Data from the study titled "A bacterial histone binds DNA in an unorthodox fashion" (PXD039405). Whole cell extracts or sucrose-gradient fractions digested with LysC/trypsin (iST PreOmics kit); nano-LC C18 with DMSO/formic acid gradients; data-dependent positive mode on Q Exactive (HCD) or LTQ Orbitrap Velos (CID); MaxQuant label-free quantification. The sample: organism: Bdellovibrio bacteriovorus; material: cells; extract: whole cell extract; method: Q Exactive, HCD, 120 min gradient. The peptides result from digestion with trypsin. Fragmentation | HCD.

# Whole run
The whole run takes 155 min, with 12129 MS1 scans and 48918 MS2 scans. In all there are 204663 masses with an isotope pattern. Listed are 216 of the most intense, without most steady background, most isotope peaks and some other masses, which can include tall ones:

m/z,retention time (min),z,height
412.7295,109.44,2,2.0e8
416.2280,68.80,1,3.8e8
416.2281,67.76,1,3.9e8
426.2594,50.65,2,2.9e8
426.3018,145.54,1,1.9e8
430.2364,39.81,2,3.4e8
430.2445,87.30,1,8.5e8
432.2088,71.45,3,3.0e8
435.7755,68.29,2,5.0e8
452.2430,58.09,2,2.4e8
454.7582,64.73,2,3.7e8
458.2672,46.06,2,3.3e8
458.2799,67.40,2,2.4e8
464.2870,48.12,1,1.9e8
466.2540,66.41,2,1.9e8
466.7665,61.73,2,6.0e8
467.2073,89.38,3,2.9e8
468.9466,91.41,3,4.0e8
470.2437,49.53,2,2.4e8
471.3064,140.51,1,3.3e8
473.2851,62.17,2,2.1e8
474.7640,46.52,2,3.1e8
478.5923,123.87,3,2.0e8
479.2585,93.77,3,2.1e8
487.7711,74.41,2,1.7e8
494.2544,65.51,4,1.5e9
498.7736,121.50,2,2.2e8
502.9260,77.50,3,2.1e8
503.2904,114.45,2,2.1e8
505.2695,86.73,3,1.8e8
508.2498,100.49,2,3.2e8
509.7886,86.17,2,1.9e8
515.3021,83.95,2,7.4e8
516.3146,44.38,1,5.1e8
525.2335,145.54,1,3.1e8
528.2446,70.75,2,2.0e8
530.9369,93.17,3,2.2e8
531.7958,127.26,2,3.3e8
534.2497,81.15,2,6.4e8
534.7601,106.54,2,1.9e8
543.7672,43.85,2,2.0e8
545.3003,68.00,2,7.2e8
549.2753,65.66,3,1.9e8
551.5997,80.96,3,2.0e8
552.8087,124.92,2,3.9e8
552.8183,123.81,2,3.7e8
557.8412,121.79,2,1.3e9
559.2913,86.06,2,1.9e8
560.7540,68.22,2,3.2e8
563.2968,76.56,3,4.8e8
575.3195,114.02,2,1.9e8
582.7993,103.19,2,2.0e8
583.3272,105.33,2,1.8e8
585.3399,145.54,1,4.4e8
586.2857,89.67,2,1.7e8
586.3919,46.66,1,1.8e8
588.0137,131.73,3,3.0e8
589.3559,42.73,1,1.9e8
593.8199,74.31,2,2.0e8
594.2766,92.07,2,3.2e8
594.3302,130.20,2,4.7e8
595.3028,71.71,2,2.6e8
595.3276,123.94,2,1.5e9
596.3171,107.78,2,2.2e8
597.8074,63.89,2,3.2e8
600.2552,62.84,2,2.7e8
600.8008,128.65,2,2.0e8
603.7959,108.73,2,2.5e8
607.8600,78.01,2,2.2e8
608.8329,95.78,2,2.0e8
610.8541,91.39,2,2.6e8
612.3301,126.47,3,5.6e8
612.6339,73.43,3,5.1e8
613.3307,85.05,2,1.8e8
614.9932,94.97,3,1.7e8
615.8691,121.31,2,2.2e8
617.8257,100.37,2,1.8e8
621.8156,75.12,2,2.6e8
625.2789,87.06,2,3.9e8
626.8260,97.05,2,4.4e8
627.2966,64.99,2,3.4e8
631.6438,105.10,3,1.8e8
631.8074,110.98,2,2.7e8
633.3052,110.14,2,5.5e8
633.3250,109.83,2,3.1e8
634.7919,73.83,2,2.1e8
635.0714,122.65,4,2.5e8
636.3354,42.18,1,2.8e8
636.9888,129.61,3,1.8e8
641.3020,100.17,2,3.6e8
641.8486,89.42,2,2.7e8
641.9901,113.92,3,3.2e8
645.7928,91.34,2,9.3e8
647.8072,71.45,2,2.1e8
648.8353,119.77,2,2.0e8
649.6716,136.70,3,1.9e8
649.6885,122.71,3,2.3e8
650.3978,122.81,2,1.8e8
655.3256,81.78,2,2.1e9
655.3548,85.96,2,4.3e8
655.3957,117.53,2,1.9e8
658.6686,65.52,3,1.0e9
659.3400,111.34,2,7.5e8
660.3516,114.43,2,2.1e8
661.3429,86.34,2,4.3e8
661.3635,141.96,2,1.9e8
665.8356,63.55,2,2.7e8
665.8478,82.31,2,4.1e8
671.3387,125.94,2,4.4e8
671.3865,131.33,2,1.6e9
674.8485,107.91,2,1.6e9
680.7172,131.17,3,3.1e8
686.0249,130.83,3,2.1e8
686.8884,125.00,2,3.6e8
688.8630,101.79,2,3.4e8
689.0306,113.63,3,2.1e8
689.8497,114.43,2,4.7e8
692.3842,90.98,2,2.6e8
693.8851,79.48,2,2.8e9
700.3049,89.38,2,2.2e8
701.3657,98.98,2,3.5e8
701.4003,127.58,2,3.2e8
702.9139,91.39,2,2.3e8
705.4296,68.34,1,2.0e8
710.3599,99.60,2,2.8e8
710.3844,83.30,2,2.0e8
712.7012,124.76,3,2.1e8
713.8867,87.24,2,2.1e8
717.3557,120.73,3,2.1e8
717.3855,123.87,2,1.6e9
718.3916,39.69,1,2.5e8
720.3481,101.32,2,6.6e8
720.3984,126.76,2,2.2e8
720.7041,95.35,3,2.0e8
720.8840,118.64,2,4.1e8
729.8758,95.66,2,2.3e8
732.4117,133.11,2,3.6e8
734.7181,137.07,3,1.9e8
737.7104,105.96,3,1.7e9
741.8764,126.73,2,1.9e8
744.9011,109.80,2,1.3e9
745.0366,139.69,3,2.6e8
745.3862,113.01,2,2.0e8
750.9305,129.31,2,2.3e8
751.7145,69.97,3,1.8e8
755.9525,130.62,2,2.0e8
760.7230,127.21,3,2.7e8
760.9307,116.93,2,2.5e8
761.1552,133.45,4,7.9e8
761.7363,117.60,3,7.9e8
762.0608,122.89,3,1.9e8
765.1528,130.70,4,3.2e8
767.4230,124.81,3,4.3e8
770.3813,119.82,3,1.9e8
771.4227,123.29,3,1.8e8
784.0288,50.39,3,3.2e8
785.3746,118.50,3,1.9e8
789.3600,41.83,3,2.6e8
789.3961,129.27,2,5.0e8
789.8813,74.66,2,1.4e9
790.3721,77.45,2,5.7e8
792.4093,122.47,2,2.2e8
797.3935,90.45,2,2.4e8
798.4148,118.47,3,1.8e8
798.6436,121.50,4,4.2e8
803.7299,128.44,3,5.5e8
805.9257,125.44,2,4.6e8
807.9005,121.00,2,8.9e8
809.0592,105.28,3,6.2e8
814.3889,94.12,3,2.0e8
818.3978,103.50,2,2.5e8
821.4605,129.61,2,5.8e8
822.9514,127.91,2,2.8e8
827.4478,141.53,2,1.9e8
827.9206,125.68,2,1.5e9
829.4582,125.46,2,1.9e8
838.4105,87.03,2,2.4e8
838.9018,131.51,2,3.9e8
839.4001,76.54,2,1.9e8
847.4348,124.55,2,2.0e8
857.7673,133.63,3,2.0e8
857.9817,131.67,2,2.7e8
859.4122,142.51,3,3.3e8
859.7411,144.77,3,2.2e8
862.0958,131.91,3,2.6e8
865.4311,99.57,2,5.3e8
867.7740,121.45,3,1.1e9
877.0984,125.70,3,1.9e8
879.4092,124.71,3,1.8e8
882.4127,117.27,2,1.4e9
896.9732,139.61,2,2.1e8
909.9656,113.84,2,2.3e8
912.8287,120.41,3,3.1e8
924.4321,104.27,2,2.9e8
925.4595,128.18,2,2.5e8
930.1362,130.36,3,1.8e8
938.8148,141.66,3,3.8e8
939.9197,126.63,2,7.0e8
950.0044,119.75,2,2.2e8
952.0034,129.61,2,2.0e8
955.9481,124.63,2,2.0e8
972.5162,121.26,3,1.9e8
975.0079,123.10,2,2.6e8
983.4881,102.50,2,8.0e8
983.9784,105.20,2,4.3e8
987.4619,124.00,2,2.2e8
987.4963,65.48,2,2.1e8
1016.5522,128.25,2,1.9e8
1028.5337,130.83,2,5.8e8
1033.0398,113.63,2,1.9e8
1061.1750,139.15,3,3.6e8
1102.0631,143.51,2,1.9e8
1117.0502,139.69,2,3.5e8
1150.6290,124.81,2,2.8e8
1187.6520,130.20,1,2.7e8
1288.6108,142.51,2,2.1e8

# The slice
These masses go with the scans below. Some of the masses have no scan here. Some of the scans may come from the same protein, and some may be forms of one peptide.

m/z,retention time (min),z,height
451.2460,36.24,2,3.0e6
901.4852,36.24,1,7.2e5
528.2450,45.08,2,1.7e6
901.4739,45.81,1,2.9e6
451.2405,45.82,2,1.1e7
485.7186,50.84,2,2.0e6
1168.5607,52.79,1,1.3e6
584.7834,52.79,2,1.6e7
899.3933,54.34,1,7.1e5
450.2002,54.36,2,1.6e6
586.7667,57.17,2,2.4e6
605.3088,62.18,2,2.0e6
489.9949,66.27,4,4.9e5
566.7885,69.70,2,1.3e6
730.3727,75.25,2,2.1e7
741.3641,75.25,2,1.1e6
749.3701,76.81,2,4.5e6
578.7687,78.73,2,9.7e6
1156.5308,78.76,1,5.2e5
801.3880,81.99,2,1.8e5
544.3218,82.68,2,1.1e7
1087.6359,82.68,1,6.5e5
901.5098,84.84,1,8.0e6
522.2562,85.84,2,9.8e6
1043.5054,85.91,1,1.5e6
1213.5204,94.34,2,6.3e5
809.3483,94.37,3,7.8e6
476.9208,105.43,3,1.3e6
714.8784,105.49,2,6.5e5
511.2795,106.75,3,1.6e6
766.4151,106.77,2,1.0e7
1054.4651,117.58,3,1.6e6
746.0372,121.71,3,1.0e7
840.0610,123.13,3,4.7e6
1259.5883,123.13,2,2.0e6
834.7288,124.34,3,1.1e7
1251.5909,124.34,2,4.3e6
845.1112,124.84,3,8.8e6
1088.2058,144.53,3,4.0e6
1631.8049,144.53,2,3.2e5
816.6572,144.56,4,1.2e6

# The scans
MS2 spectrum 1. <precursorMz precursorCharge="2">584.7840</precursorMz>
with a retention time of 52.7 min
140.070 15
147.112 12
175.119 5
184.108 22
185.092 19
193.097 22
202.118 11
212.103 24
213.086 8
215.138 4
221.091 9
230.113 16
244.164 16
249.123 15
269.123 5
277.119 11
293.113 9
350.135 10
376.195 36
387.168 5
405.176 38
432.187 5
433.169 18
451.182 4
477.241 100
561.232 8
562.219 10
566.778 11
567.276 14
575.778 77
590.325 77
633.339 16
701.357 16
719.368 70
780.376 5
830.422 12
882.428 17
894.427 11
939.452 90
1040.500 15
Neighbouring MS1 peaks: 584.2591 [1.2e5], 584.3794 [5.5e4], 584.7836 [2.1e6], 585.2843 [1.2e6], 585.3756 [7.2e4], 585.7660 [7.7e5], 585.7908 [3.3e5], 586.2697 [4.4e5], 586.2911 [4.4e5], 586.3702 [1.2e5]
Match: QTGYEITGSGR
Match probability: 99%
From: Putative Zn-dependent protease (tldD, Q6MPA1)
Annotated peaks:
- y1, 175.12
- int(GY-CO), 193.10
- a2, 202.12
- b2-H2O, 212.10
- b2-NH3, 213.09
- int(IT), 215.14
- int(GY), 221.09
- b2, 230.11
- b3-H2O, 269.12
- int(YE), 293.11
- int(GYE), 350.14
- y4, 376.20
- b4-H2O, 432.19
- b4-NH3, 433.17
- int(TGYE), 451.18
- y5, 477.24
- b5-H2O, 561.23
- b5-NH3, 562.22
- precursor-H2O²⁺, 575.78
- y6, 590.33
- y7-H2O, 701.36
- y7, 719.37
- y8, 882.43
- y9, 939.45
- y10, 1040.50

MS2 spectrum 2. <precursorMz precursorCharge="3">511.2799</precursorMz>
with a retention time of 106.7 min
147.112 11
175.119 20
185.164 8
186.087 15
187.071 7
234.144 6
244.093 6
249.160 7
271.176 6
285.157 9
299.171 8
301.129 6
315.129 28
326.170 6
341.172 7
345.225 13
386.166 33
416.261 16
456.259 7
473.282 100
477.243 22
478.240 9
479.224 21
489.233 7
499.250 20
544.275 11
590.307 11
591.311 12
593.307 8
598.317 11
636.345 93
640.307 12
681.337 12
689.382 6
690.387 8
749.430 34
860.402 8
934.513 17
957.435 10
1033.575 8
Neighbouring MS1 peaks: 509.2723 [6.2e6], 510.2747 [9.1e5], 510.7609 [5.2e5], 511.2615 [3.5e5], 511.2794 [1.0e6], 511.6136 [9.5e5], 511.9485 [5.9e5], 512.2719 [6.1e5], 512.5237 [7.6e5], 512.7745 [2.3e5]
Match: ADQAIVGQLYGAGIR
Match probability: 99%
From: Putative Zn-dependent protease (tldD, Q6MPA1)
Annotated peaks:
- y1, 175.12
- int(GQ), 186.09
- b2, 187.07
- int(DQ), 244.09
- y2-NH3, 271.18
- int(VGQ), 285.16
- int(GQL), 299.17
- b3, 315.13
- y3, 345.23
- b4, 386.17
- y4, 416.26
- y5-NH3, 456.26
- y5, 473.28
- b5, 499.25
- b6, 598.32
- y6, 636.35
- y7, 749.43
- y9, 934.51
- y10, 1033.58

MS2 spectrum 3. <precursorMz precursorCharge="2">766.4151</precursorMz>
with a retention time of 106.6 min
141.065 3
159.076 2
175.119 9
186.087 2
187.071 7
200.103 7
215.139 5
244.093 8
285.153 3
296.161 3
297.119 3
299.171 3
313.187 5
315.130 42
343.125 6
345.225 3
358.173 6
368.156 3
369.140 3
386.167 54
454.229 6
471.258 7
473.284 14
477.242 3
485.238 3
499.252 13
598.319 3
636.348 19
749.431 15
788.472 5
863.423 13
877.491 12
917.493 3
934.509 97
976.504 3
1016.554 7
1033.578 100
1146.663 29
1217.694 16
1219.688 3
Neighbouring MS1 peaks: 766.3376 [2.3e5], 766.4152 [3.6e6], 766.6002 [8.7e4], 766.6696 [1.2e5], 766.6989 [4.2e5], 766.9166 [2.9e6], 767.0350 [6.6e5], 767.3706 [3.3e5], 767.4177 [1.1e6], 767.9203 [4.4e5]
The same neutral mass as scan 2, at another charge and at about the same time. The peaks in common include scan 2's b6, y1, y3, y5, y6, y7, y9 and y10.
Match: ADQAIVGQLYGAGIR
Match probability: 99%
From: Putative Zn-dependent protease (tldD, Q6MPA1)
Annotated peaks:
- a2, 159.08
- y1, 175.12
- int(GQ), 186.09
- b2, 187.07
- int(QA), 200.10
- int(DQ), 244.09
- int(VGQ), 285.15
- b3-H2O, 297.12
- int(GQL), 299.17
- int(QAI), 313.19
- b3, 315.13
- y3, 345.23
- a4, 358.17
- b4-H2O, 368.16
- b4-NH3, 369.14
- b4, 386.17
- a5, 471.26
- y5, 473.28
- b5, 499.25
- b6, 598.32
- y6, 636.35
- y7, 749.43
- y8, 877.49
- y9, 934.51
- y10-NH3, 1016.55
- y10, 1033.58
- y11, 1146.66
- y12, 1217.69

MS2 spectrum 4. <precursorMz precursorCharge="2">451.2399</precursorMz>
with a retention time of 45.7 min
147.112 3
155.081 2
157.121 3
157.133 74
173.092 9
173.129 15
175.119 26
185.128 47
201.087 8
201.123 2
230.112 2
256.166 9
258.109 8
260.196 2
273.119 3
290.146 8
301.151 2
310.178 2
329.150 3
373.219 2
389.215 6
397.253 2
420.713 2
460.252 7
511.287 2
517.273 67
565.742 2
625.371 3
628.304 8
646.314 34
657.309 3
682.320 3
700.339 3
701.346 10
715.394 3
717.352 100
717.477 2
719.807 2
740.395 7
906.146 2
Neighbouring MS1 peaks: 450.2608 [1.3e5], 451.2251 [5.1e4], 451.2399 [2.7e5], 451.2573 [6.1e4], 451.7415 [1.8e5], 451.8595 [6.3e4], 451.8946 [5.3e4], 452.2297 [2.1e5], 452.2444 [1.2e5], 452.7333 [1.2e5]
Match: ALAEGAVDR
Match probability: 99%
From: Putative Zn-dependent protease (tldD, Q6MPA1)
Annotated peaks:
- a2, 157.13
- int(AE-CO), 173.09
- y1, 175.12
- b2, 185.13
- int(AE), 201.09
- b3, 256.17
- int(AEG), 258.11
- y2-NH3, 273.12
- y2, 290.15
- y3, 389.22
- y4, 460.25
- y5, 517.27
- y6-H2O, 628.30
- y6, 646.31
- y7, 717.35

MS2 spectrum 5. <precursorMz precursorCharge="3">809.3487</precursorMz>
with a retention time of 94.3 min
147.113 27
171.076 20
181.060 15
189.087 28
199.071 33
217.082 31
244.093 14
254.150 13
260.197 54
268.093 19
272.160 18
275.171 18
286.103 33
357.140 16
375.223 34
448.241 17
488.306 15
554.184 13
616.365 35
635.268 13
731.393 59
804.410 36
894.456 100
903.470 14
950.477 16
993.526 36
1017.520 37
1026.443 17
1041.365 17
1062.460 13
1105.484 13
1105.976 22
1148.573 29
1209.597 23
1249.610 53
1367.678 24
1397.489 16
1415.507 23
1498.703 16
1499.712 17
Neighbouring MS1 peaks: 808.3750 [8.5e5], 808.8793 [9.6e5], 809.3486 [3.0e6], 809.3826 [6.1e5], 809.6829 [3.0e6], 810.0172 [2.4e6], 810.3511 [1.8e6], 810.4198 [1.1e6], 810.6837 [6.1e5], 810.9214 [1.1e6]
Match: ESSADDEGHMGTSEVYDQIDLK
Match probability: 99%
From: Putative Zn-dependent protease (tldD, Q6MPA1)
Annotated peaks:
- y1, 147.11
- a2, 189.09
- b2-H2O, 199.07
- b2, 217.08
- int(DQ), 244.09
- y2, 260.20
- b3-H2O, 286.10
- b4-H2O, 357.14
- y3, 375.22
- y4, 488.31
- y5, 616.37
- y6, 731.39
- y7, 894.46
- y8, 993.53
- y18²⁺, 1026.44
- b10-H2O, 1041.37
- y20²⁺, 1105.48
- y20²⁺ 13C, 1105.98
- y10, 1209.60
- y12, 1367.68
- b14-H2O, 1415.51
- y13, 1498.70
- y13 13C, 1499.71

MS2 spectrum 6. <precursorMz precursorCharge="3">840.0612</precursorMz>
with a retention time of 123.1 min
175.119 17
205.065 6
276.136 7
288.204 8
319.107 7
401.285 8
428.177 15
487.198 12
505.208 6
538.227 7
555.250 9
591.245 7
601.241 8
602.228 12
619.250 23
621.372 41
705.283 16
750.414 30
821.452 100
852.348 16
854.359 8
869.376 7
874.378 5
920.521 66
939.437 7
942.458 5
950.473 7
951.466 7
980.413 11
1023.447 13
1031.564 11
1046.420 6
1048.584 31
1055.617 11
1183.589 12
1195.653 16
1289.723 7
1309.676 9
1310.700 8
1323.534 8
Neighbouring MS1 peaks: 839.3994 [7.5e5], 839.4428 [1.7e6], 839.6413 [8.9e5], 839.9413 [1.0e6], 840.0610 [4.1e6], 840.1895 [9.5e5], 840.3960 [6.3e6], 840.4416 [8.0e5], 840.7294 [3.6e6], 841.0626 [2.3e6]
Match: M[+15.9949]GGGSVNPGTGDYNFQVAEGYIIR
Match probability: 99%
From: Putative Zn-dependent protease (tldD, Q6MPA1)
Annotated peaks:
- y1, 175.12
- b2, 205.07
- int(FQ), 276.14
- y2, 288.20
- b4, 319.11
- y3, 401.29
- int(PGTGD), 428.18
- b6-H2O, 487.20
- b6, 505.21
- b7-CH4SO, 555.25
- int(PGTGDY), 591.25
- b7-H2O, 601.24
- b7-NH3, 602.23
- b7, 619.25
- y5, 621.37
- y6, 750.41
- y7, 821.45
- b10, 874.38
- y8, 920.52
- y17²⁺, 950.47
- b12, 1046.42
- y9, 1048.58
- y10, 1195.65
- b14, 1323.53

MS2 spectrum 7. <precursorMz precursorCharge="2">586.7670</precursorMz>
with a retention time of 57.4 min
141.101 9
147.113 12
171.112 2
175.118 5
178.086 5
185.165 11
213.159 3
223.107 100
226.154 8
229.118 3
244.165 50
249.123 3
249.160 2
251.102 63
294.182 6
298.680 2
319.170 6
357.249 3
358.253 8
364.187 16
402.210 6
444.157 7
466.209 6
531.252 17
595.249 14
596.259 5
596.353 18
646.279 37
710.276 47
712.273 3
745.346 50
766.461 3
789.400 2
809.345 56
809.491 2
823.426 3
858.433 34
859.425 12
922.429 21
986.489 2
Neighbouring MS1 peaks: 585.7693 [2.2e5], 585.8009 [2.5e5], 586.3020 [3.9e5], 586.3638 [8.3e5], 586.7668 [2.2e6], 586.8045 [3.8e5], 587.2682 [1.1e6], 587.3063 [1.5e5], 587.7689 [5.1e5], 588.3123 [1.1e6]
Match: SYIVDEM[+15.9949]GSR
Match probability: 99%
From: Putative Zn-dependent protease (tldD, Q6MPA1)
Annotated peaks:
- y1, 175.12
- int(IV-CO), 185.17
- int(IV), 213.16
- a2, 223.11
- b2, 251.10
- y3, 319.17
- b3, 364.19
- y4-CH4SO, 402.21
- y4, 466.21
- y5-CH4SO, 531.25
- y5, 595.25
- y6-CH4SO, 646.28
- y6, 710.28
- y7-CH4SO, 745.35
- y7, 809.35
- y8-CH4SO, 858.43
- y8, 922.43

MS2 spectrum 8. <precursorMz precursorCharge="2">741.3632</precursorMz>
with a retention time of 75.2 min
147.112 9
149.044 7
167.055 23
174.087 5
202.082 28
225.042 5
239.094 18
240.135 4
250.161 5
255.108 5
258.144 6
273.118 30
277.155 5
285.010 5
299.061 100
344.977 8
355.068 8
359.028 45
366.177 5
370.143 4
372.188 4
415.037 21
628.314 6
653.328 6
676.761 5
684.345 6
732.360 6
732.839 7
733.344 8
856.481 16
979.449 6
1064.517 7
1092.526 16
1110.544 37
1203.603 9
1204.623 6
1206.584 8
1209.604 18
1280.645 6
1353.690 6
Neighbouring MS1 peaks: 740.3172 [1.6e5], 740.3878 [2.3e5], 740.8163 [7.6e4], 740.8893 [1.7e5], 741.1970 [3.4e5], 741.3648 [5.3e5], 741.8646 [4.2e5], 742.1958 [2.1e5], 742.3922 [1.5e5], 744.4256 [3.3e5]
Match: NSAVTQVEAGLNEK + a sodium ion in place of a proton (+21.982 Da) (site open)
Match probability: 90%
From: Putative Zn-dependent protease (tldD, Q6MPA1)
Annotated peaks:
- y1, 147.11
- a2, 174.09
- b2, 202.08
- b3-H2O, 255.11
- y2-H2O, 258.14
- b3, 273.12
- b4, 372.19
- y13²⁺, 684.35
- precursor-H2O²⁺, 732.36
- precursor-NH3²⁺, 732.84
- precursor-NH3²⁺ 13C, 733.34
- b10, 979.45
- b11, 1092.53
- y10, 1110.54
- b12, 1206.58
- y11, 1209.60
- y12, 1280.65

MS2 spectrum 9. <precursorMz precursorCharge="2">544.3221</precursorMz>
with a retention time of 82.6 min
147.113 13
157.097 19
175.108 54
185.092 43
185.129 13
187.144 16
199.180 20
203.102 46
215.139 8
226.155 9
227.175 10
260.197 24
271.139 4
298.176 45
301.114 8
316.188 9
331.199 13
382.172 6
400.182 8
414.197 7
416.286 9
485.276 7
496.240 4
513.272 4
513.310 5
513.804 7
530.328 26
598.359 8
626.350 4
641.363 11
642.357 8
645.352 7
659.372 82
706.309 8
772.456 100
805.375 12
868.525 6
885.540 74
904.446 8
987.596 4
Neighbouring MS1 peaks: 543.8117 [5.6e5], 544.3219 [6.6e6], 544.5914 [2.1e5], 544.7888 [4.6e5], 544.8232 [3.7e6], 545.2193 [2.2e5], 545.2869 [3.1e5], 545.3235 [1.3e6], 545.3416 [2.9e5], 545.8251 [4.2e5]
Match: TTLIENGVLK
Match probability: 99%
From: Putative Zn-dependent protease (tldD, Q6MPA1)
Annotated peaks:
- y1, 147.11
- int(GV), 157.10
- a2, 175.11
- b2-H2O, 185.09
- int(TL-CO), 187.14
- int(LI-CO), 199.18
- b2, 203.10
- int(TL), 215.14
- int(LI), 227.18
- y2, 260.20
- int(NGV), 271.14
- b3-H2O, 298.18
- int(ENG), 301.11
- b3, 316.19
- int(ENGV), 400.18
- int(IENG), 414.20
- y4, 416.29
- y5, 530.33
- y6-H2O, 641.36
- y6, 659.37
- y7, 772.46
- y8, 885.54

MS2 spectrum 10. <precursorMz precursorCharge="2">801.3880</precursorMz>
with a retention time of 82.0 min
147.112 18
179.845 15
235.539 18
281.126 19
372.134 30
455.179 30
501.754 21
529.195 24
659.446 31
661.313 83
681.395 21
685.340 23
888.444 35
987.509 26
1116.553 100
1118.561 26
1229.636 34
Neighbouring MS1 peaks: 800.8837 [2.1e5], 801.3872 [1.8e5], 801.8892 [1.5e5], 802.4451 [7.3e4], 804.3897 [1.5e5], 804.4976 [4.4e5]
Match: NPC[+57.0215]IEVNIAQGEEK via the M+1 peak
Match probability: 90%
From: CDP-diacylglycerol pyrophosphatase (B9G79_15770, A0A1Z3NBX0)
Annotated peaks:
- y1, 147.11
- b3, 372.13
- y6, 661.31
- y8, 888.44
- y9, 987.51
- y10, 1116.55
- y11, 1229.64

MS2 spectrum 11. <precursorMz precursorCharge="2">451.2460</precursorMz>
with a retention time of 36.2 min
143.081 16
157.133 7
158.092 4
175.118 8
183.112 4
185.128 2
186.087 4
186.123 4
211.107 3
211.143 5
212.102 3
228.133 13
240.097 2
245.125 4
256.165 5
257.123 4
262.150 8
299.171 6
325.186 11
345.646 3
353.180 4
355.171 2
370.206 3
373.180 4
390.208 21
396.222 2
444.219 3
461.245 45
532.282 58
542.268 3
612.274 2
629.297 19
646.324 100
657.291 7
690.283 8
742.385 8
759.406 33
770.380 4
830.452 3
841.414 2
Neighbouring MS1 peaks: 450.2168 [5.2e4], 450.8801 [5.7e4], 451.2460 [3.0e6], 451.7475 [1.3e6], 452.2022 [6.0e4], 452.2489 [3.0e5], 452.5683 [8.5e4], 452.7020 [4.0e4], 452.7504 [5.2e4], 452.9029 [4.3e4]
Match: AALNAAQSR
Match probability: 99%
From: Putative Zn-dependent protease (tldD, Q6MPA1)
Annotated peaks:
- b2, 143.08
- int(AL-CO), 157.13
- y1-NH3, 158.09
- y1, 175.12
- int(AL), 185.13
- int(NA), 186.09
- int(LN), 228.13
- y2-NH3, 245.13
- b3, 256.17
- int(NAA), 257.12
- y2, 262.15
- int(ALN), 299.17
- b4-NH3, 353.18
- b4, 370.21
- y3-NH3, 373.18
- y3, 390.21
- y4-NH3, 444.22
- y4, 461.25
- y5, 532.28
- y6-NH3, 629.30
- y6, 646.32
- y7-NH3, 742.39
- y7, 759.41
- y8, 830.45

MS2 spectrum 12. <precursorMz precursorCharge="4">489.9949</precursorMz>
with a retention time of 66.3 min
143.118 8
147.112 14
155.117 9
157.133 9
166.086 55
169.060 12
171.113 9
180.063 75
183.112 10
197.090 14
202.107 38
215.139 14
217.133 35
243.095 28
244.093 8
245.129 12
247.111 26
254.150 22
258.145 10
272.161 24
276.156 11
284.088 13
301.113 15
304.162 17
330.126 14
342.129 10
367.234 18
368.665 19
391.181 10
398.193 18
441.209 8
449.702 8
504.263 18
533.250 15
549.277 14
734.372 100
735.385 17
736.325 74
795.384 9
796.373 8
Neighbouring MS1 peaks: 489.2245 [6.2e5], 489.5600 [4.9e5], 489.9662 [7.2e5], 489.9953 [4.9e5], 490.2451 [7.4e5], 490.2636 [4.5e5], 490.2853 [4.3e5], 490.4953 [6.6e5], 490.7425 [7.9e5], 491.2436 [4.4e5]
Match: not identified

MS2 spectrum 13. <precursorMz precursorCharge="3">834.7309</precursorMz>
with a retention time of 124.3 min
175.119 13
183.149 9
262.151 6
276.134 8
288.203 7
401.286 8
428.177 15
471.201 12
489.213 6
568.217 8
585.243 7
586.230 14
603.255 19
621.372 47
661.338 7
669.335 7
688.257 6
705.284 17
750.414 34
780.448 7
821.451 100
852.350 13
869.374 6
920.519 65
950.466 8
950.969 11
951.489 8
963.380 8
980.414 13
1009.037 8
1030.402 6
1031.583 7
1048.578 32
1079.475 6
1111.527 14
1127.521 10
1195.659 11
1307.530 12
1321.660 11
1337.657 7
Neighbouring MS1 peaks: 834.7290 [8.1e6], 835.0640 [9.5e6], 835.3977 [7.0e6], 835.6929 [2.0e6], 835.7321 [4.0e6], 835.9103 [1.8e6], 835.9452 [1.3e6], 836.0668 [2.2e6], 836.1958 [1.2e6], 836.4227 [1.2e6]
Compared with scan 6, this peptide measures about 15.99 Da lighter. The peaks in common include scan 6's y2, y3, y5, y6, y7, y8, y9 and y17²⁺. Moved by the same mass: that scan's b6 to 489.21, b7 to 603.26, b14 to 1307.53.
Match: MGGGSVNPGTGDYNFQVAEGYIIR
Match probability: 90%
From: Putative Zn-dependent protease (tldD, Q6MPA1)
Annotated peaks:
- y1, 175.12
- int(FQ), 276.13
- y2, 288.20
- y3, 401.29
- int(PGTGD), 428.18
- b6-H2O, 471.20
- b6, 489.21
- b7-H2O, 585.24
- b7-NH3, 586.23
- b7, 603.26
- y5, 621.37
- y6, 750.41
- y7, 821.45
- y8, 920.52
- y17²⁺, 950.47
- y17²⁺ 13C, 950.97
- y9, 1048.58
- b14, 1307.53

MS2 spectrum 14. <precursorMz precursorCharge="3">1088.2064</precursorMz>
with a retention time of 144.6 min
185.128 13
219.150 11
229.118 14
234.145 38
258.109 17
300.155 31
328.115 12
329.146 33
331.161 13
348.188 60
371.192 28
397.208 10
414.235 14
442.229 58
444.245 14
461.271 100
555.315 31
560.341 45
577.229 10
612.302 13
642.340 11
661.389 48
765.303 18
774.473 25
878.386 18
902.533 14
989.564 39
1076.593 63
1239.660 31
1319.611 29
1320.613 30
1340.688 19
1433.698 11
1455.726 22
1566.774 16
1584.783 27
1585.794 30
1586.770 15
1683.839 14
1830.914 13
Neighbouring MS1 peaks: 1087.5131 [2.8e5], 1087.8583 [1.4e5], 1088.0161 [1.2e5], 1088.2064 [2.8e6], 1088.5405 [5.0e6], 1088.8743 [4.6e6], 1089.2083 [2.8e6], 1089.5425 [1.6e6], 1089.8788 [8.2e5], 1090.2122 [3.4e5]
Match: ALDAALSTGADFADIFVEDTYSSQLTVLNSK
Match probability: 99%
From: Putative Zn-dependent protease (tldD, Q6MPA1)
Annotated peaks:
- b2, 185.13
- int(LD), 229.12
- y2, 234.15
- int(DAA), 258.11
- b3, 300.16
- y3-NH3, 331.16
- y3, 348.19
- b4, 371.19
- a5, 414.24
- b5, 442.23
- y4-NH3, 444.25
- y4, 461.27
- b6, 555.32
- y5, 560.34
- b7, 642.34
- y6, 661.39
- y7, 774.47
- y8, 902.53
- y9, 989.56
- y10, 1076.59
- y11, 1239.66
- b14, 1319.61
- b14 13C, 1320.61
- y13, 1455.73
- y14-H2O, 1566.77
- y14, 1584.78
- y14 13C, 1585.79
- y15, 1683.84
- y16, 1830.91

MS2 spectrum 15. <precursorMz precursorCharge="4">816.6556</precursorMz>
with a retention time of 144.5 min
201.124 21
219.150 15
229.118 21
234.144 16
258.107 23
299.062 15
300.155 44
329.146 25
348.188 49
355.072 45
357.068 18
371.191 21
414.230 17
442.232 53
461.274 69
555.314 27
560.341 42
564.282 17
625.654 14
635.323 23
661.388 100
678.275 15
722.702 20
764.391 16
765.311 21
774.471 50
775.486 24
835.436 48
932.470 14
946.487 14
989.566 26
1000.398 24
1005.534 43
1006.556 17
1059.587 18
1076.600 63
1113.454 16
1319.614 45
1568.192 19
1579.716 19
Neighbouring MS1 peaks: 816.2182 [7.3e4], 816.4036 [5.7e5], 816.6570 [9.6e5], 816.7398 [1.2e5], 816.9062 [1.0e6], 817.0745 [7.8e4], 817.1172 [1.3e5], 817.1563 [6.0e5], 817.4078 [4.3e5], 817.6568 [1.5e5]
Match: ALDAALSTGADFADIFVEDTYSSQLTVLNSK via the M+1 peak
Match probability: 90%
From: Putative Zn-dependent protease (tldD, Q6MPA1)
Annotated peaks:
- int(LS), 201.12
- int(LD), 229.12
- y2, 234.14
- int(DAA), 258.11
- b3, 300.16
- y3, 348.19
- b4, 371.19
- b5, 442.23
- y4, 461.27
- b6, 555.31
- y5, 560.34
- y6, 661.39
- y7, 774.47
- y9, 989.57
- y10, 1076.60
- b14, 1319.61

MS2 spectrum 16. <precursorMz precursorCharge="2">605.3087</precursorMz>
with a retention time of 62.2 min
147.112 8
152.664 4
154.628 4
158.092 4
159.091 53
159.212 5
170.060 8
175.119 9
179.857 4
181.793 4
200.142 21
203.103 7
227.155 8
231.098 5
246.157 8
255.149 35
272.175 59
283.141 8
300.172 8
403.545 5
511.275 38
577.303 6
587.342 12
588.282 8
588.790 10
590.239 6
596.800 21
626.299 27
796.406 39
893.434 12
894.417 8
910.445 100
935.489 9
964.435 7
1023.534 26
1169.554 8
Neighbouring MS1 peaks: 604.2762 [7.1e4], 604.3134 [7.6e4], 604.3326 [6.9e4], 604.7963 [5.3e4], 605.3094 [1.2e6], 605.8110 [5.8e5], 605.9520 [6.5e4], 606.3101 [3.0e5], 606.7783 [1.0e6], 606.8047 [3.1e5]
Match: WLNGIDQHAR
Match probability: 99%
From: Putative Zn-dependent protease (tldD, Q6MPA1)
Annotated peaks:
- y1-NH3, 158.09
- Imm-W, 159.09
- y1, 175.12
- y2, 246.16
- a2, 272.18
- b2, 300.17
- y4, 511.28
- precursor-NH3²⁺, 596.80
- y5, 626.30
- y7, 796.41
- y8-NH3, 893.43
- y8, 910.45
- y9, 1023.53

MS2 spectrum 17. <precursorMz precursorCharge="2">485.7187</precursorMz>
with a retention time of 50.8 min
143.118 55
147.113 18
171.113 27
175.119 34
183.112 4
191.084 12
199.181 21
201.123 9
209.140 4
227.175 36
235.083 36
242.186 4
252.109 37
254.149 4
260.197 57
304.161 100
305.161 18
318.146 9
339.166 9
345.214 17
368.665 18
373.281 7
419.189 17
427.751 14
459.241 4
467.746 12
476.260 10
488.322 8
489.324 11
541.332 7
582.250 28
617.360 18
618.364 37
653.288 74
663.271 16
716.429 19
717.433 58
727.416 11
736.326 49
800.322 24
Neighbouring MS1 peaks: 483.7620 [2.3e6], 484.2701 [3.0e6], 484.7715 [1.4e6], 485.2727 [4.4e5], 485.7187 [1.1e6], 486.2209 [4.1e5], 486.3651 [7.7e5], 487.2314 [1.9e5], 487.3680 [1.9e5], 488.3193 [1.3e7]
Match: GLM[+15.9949]AYDER
Match probability: 99%
From: Putative Zn-dependent protease (tldD, Q6MPA1)
Annotated peaks:
- a2, 143.12
- b2, 171.11
- y1, 175.12
- b3-CH4SO, 254.15
- y2, 304.16
- b3, 318.15
- y3, 419.19
- y4, 582.25
- y5, 653.29
- y6-CH4SO, 736.33
- y6, 800.32

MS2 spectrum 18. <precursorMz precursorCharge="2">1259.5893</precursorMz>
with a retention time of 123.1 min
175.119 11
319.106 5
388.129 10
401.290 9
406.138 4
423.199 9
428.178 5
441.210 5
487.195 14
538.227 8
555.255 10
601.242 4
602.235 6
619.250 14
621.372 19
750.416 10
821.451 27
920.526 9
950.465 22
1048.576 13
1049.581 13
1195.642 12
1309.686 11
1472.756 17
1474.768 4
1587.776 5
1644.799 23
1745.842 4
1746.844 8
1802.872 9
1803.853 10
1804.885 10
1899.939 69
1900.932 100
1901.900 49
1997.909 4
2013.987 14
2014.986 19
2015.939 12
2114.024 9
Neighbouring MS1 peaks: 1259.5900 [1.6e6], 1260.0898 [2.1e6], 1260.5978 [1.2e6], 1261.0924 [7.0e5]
The same neutral mass as scan 6, at another charge and at about the same time. Recurring here: that scan's y3, y5, y6, y7, y8, y9, y10 and y17²⁺.
Match: M[+15.9949]GGGSVNPGTGDYNFQVAEGYIIR
Match probability: 99%
From: Putative Zn-dependent protease (tldD, Q6MPA1)
Annotated peaks:
- y1, 175.12
- b4, 319.11
- b5-H2O, 388.13
- y3, 401.29
- b5, 406.14
- int(PGTGD), 428.18
- b6-CH4SO, 441.21
- b6-H2O, 487.20
- b7-CH4SO, 555.26
- b7-H2O, 601.24
- b7, 619.25
- y5, 621.37
- y6, 750.42
- y7, 821.45
- y8, 920.53
- y17²⁺, 950.47
- y9, 1048.58
- y9 13C, 1049.58
- y10, 1195.64
- y11, 1309.69
- y12, 1472.76
- y13, 1587.78
- y14, 1644.80
- y15, 1745.84
- y16, 1802.87
- y17, 1899.94
- y17 13C, 1900.93
- y18, 2013.99
- y18 13C, 2014.99

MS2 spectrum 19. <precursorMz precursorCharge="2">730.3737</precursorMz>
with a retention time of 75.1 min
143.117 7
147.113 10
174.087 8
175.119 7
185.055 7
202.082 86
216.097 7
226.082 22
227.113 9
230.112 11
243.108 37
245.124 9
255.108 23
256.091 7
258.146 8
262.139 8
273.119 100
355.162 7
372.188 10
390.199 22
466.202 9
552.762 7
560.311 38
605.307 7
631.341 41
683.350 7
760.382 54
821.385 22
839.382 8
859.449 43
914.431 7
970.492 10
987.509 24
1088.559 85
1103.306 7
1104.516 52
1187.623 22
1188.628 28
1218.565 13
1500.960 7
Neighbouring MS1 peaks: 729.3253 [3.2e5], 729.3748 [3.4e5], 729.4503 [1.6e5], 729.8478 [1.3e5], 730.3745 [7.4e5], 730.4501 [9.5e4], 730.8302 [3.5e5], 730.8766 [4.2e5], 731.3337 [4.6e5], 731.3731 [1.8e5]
Relative to scan 8, the neutral mass is about 21.98 Da lighter. The peaks in common include scan 8's b2, b3, b4 and y1. Shifted by that mass: scan 8's y10 to 1088.56, y11 to 1187.62.
Match: NSAVTQVEAGLNEK
Match probability: 99%
From: Putative Zn-dependent protease (tldD, Q6MPA1)
Annotated peaks:
- y1, 147.11
- a2, 174.09
- b2-NH3, 185.06
- b2, 202.08
- int(TQ), 230.11
- a3, 245.12
- b3-H2O, 255.11
- b3-NH3, 256.09
- y2-H2O, 258.15
- b3, 273.12
- b4-NH3, 355.16
- b4, 372.19
- y3, 390.20
- y6, 631.34
- y7, 760.38
- y8, 859.45
- y9-NH3, 970.49
- y9, 987.51
- y10, 1088.56
- y11, 1187.62
- y11 13C, 1188.63

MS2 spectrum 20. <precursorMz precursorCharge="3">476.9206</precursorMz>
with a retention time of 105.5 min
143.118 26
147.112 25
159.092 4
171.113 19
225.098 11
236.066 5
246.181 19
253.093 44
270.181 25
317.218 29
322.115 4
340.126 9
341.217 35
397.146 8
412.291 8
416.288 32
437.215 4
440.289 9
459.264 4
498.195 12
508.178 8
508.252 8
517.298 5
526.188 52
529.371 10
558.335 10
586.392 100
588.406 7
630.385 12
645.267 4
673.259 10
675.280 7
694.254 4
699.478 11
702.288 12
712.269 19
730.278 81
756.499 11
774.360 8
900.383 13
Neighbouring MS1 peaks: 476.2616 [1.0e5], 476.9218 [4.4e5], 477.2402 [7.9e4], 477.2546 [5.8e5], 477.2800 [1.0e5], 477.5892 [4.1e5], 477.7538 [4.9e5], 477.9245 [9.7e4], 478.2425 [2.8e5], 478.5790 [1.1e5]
Match: DHSGEFGLGLVAVK
Match probability: 99%
From: CDP-diacylglycerol pyrophosphatase (B9G79_15770, A0A1Z3NBX0)
Annotated peaks:
- int(GL-CO), 143.12
- y1, 147.11
- int(GL), 171.11
- a2, 225.10
- y2, 246.18
- b2, 253.09
- int(GLV), 270.18
- y3, 317.22
- b3-H2O, 322.12
- b3, 340.13
- int(GLGL), 341.22
- b4, 397.15
- y4, 416.29
- a5, 498.20
- b5-H2O, 508.18
- b5, 526.19
- y5, 529.37
- y6, 586.39
- b6, 673.26
- y7, 699.48
- a7, 702.29
- b7-H2O, 712.27
- b7, 730.28
- y8, 756.50
- b9, 900.38

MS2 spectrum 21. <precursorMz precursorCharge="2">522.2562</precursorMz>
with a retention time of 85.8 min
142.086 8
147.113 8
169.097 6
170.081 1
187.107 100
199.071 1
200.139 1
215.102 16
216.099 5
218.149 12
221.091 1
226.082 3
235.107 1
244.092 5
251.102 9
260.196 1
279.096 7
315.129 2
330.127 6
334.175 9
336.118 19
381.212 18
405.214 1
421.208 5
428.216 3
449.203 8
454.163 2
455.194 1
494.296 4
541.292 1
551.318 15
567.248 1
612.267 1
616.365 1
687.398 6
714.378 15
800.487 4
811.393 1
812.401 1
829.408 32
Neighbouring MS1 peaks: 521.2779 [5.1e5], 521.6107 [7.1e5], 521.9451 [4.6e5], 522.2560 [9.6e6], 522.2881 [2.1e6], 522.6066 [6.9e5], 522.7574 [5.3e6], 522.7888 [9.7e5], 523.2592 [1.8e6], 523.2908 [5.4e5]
Match: DVDYGLYAK
Match probability: 99%
From: Putative Zn-dependent protease (tldD, Q6MPA1)
Annotated peaks:
- y1, 147.11
- a2, 187.11
- y2-H2O, 200.14
- b2, 215.10
- y2, 218.15
- int(YG), 221.09
- int(YA), 235.11
- int(DY-CO), 251.10
- int(DY), 279.10
- b3, 330.13
- int(YGL), 334.18
- int(DYG), 336.12
- y3, 381.21
- int(GLYA), 405.21
- int(DYGL), 449.20
- y4, 494.30
- y5, 551.32
- y6, 714.38
- y7-H2O, 811.39
- y7-H2O 13C, 812.40
- y7, 829.41

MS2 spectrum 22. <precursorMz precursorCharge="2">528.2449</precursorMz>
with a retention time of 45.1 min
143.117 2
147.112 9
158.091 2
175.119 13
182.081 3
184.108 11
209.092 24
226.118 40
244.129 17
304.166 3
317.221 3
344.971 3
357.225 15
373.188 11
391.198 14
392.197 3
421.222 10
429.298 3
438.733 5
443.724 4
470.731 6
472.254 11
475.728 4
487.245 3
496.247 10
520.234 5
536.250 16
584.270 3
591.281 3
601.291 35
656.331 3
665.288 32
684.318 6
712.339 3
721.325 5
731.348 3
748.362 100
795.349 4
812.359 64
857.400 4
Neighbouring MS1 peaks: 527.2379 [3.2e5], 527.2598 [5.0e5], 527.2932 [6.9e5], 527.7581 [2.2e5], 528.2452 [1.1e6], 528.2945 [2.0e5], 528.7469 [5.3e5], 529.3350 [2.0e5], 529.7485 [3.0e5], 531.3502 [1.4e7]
Match: DKFEDM[+15.9949]VR
Match probability: 99%
From: Putative Zn-dependent protease (tldD, Q6MPA1)
Annotated peaks:
- y1-NH3, 158.09
- y1, 175.12
- b2-H2O, 226.12
- b2, 244.13
- y3-CH4SO, 357.23
- b3-H2O, 373.19
- b3, 391.20
- y3, 421.22
- y7-CH4SO²⁺, 438.73
- y7²⁺, 470.73
- y4-CH4SO, 472.25
- precursor-CH4SO²⁺, 496.25
- y4, 536.25
- y5-CH4SO, 601.29
- y5, 665.29
- y6-CH4SO, 748.36
- y6, 812.36

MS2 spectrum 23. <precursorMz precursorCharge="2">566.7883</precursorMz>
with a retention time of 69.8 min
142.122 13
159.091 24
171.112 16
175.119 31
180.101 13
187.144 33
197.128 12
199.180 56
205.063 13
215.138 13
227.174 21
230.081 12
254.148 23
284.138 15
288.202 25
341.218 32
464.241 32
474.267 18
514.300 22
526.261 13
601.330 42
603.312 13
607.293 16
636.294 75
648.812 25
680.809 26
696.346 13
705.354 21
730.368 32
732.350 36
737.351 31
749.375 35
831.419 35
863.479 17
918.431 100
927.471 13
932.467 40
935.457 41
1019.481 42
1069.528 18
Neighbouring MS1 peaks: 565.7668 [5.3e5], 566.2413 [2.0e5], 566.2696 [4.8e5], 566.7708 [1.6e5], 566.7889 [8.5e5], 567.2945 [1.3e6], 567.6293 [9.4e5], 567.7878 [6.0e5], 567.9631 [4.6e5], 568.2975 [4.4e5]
Match: ITGMESPEIR
Match probability: 99%
From: CDP-diacylglycerol pyrophosphatase (B9G79_15770, A0A1Z3NBX0)
Annotated peaks:
- y1, 175.12
- a2, 187.14
- b2-H2O, 197.13
- b2, 215.14
- b3-H2O, 254.15
- y2, 288.20
- y4, 514.30
- y5, 601.33
- y6, 730.37
- y8, 918.43
- y9, 1019.48

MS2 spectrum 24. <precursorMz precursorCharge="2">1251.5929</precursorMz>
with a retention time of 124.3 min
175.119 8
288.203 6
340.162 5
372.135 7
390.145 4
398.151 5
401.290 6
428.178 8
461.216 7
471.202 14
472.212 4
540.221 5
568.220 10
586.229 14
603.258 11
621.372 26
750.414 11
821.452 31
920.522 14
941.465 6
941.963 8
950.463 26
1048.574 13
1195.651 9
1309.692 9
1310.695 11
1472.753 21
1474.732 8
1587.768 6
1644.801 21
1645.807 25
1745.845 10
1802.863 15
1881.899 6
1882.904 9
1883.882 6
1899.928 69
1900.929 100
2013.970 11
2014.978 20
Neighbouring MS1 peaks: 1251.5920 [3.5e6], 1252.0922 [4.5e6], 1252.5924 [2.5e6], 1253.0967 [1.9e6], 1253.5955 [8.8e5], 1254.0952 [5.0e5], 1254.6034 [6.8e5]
Same neutral mass as scan 13, in a different charge state and at about the same time. Recurring here: scan 13's y2, y3, y5, y6, y7, y8, y9 and y17²⁺.
Match: MGGGSVNPGTGDYNFQVAEGYIIR
Match probability: 99%
From: Putative Zn-dependent protease (tldD, Q6MPA1)
Annotated peaks:
- y1, 175.12
- y2, 288.20
- b5-H2O, 372.14
- b5, 390.15
- y3, 401.29
- int(PGTGD), 428.18
- b6-H2O, 471.20
- b7-NH3, 586.23
- b7, 603.26
- y5, 621.37
- y6, 750.41
- y7, 821.45
- y8, 920.52
- y17-H2O²⁺, 941.47
- y17-NH3²⁺, 941.96
- y17²⁺, 950.46
- y9, 1048.57
- y10, 1195.65
- y11, 1309.69
- y11 13C, 1310.70
- y12, 1472.75
- y13, 1587.77
- y14, 1644.80
- y14 13C, 1645.81
- y15, 1745.85
- y16, 1802.86
- y17-H2O, 1881.90
- y17-NH3, 1882.90
- y17, 1899.93
- y17 13C, 1900.93
- y18, 2013.97
- y18 13C, 2014.98

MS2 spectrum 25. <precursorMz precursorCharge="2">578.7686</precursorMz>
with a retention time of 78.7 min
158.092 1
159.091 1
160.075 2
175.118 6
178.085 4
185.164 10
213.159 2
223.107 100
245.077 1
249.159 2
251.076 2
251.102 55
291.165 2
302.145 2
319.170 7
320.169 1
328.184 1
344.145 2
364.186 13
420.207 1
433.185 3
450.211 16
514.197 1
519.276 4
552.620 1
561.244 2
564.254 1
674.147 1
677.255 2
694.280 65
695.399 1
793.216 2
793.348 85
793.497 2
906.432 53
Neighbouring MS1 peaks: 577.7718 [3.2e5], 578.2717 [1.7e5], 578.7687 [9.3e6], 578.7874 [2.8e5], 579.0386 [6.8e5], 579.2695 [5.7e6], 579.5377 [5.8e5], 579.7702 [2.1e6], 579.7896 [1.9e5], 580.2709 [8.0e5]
Against scan 7, the neutral mass is about 16.00 Da lighter. Recurring here: scan 7's b2, b3, y1 and y3. Shifted by that mass: that scan's y4 to 450.21, y6 to 694.28, y7 to 793.35, y8 to 906.43.
Match: SYIVDEMGSR
Match probability: 99%
From: Putative Zn-dependent protease (tldD, Q6MPA1)
Annotated peaks:
- y1-NH3, 158.09
- y1, 175.12
- int(IV-CO), 185.16
- int(IV), 213.16
- a2, 223.11
- int(DE), 245.08
- b2, 251.10
- y3-NH3, 302.15
- y3, 319.17
- int(IVD), 328.18
- int(VDE), 344.15
- b3, 364.19
- y4-NH3, 433.19
- y4, 450.21
- y5-H2O, 561.24
- y6-NH3, 677.26
- y6, 694.28
- y7, 793.35
- y8, 906.43

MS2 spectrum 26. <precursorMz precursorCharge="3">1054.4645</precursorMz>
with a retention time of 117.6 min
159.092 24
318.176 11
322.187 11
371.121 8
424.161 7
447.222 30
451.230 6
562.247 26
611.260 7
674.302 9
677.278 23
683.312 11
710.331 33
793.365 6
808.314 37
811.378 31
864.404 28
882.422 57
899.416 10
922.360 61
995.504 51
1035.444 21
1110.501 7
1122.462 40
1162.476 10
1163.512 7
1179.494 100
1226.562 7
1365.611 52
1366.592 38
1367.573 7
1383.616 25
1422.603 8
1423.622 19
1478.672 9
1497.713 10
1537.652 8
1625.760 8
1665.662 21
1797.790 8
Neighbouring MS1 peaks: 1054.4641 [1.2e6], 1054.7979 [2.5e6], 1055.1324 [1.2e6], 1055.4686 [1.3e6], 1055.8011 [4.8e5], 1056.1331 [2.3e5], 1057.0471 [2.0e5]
Match: IAHEC[+57.0215]VTAIDDGTIENGWGSLNMDDEGNK
Match probability: 99%
From: Putative Zn-dependent protease (tldD, Q6MPA1)
Annotated peaks:
- Imm-W, 159.09
- y3, 318.18
- b3, 322.19
- y4, 447.22
- b4, 451.23
- y5, 562.25
- b5, 611.26
- y6, 677.28
- b13-H2O²⁺, 683.31
- b6, 710.33
- b7-H2O, 793.37
- y7, 808.31
- b7, 811.38
- b8-H2O, 864.40
- b8, 882.42
- y8, 922.36
- b9, 995.50
- y9, 1035.44
- y10, 1122.46
- y11-NH3, 1162.48
- y11, 1179.49
- b13-H2O, 1365.61
- b13, 1383.62
- y13, 1422.60
- b14-H2O, 1478.67
- b15, 1625.76
- y15, 1665.66

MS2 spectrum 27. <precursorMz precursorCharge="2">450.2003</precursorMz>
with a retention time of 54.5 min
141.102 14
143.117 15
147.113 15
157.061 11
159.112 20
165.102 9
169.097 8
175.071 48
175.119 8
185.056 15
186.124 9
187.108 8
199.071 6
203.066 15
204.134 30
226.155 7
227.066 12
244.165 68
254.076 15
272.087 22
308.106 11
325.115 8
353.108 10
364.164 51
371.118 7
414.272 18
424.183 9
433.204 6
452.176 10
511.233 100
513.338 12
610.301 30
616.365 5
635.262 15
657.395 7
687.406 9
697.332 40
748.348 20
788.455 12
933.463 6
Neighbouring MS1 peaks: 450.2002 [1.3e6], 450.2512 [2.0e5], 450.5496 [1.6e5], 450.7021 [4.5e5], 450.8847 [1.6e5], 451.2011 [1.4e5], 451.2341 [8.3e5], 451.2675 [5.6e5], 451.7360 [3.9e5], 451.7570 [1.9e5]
Match: DSSVFC[+57.0215]GK
Match probability: 99%
From: Putative Zn-dependent protease (tldD, Q6MPA1)
Annotated peaks:
- y1, 147.11
- a2, 175.07
- b2-H2O, 185.06
- y2-H2O, 186.12
- y2-NH3, 187.11
- b2, 203.07
- y2, 204.13
- b3-H2O, 272.09
- int(FC[+57.0215]), 308.11
- y3, 364.16
- y4, 511.23
- y5, 610.30
- y6, 697.33

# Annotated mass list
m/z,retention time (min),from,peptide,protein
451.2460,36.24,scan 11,AALNAAQSR,tldD
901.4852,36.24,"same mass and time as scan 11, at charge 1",AALNAAQSR,tldD
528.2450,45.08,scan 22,DKFEDM[+15.9949]VR,tldD
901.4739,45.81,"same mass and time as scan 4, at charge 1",ALAEGAVDR,tldD
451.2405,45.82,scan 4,ALAEGAVDR,tldD
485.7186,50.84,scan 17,GLM[+15.9949]AYDER,tldD
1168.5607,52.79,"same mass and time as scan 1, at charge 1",QTGYEITGSGR,tldD
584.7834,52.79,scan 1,QTGYEITGSGR,tldD
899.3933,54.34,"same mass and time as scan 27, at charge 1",DSSVFC[+57.0215]GK,tldD
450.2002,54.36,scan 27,DSSVFC[+57.0215]GK,tldD
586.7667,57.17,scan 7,SYIVDEM[+15.9949]GSR,tldD
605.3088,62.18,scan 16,WLNGIDQHAR,tldD
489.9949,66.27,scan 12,unlabelled,-
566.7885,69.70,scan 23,ITGMESPEIR,CDP-diacylglycerol pyrophosphatase (A0A1Z3NBX0)
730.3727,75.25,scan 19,NSAVTQVEAGLNEK,tldD
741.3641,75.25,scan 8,NSAVTQVEAGLNEK with a sodium ion in place of a proton (+21.982 Da) (unlocalised),tldD
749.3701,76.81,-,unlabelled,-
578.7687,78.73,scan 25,SYIVDEMGSR,tldD
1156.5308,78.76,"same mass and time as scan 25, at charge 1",SYIVDEMGSR,tldD
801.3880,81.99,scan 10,NPC[+57.0215]IEVNIAQGEEK via the M+1 peak,CDP-diacylglycerol pyrophosphatase (A0A1Z3NBX0)
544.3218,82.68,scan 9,TTLIENGVLK,tldD
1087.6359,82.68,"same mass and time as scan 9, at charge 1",TTLIENGVLK,tldD
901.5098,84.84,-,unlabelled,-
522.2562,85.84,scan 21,DVDYGLYAK,tldD
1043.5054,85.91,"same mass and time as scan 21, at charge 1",DVDYGLYAK,tldD
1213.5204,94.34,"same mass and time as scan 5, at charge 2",ESSADDEGHMGTSEVYDQIDLK,tldD
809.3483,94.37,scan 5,ESSADDEGHMGTSEVYDQIDLK,tldD
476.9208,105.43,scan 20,DHSGEFGLGLVAVK,CDP-diacylglycerol pyrophosphatase (A0A1Z3NBX0)
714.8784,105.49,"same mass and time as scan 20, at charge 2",DHSGEFGLGLVAVK,CDP-diacylglycerol pyrophosphatase (A0A1Z3NBX0)
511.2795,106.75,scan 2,ADQAIVGQLYGAGIR,tldD
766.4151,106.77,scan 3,ADQAIVGQLYGAGIR,tldD
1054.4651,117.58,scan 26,IAHEC[+57.0215]VTAIDDGTIENGWGSLNMDDEGNK,tldD
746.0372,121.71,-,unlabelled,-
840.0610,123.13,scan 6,M[+15.9949]GGGSVNPGTGDYNFQVAEGYIIR,tldD
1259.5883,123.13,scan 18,M[+15.9949]GGGSVNPGTGDYNFQVAEGYIIR,tldD
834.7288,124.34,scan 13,MGGGSVNPGTGDYNFQVAEGYIIR,tldD
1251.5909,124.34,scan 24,MGGGSVNPGTGDYNFQVAEGYIIR,tldD
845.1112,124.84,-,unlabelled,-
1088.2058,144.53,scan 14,ALDAALSTGADFADIFVEDTYSSQLTVLNSK,tldD
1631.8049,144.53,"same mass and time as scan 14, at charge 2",ALDAALSTGADFADIFVEDTYSSQLTVLNSK,tldD
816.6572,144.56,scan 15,ALDAALSTGADFADIFVEDTYSSQLTVLNSK via the M+1 peak,tldD

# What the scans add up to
- Scans 1, 2, 3, 4, 5, 6, 7, 8, 9, 11, 13, 14, 15, 16, 17, 18, 19, 21, 22, 24, 25, 26 and 27: 16 peptides of Putative Zn-dependent protease (tldD, Q6MPA1). These scans cover residues 11-56, 79-87, 124-133, 136-149, 160-167, 185-215, 259-266, 271-299, 303-333, 355-371 and 373-396 of its 462 residues.
- Scans 10, 20 and 23: 3 peptides of CDP-diacylglycerol pyrophosphatase (B9G79_15770, A0A1Z3NBX0). These scans cover residues 52-65, 87-96 and 208-221 of its 259 residues.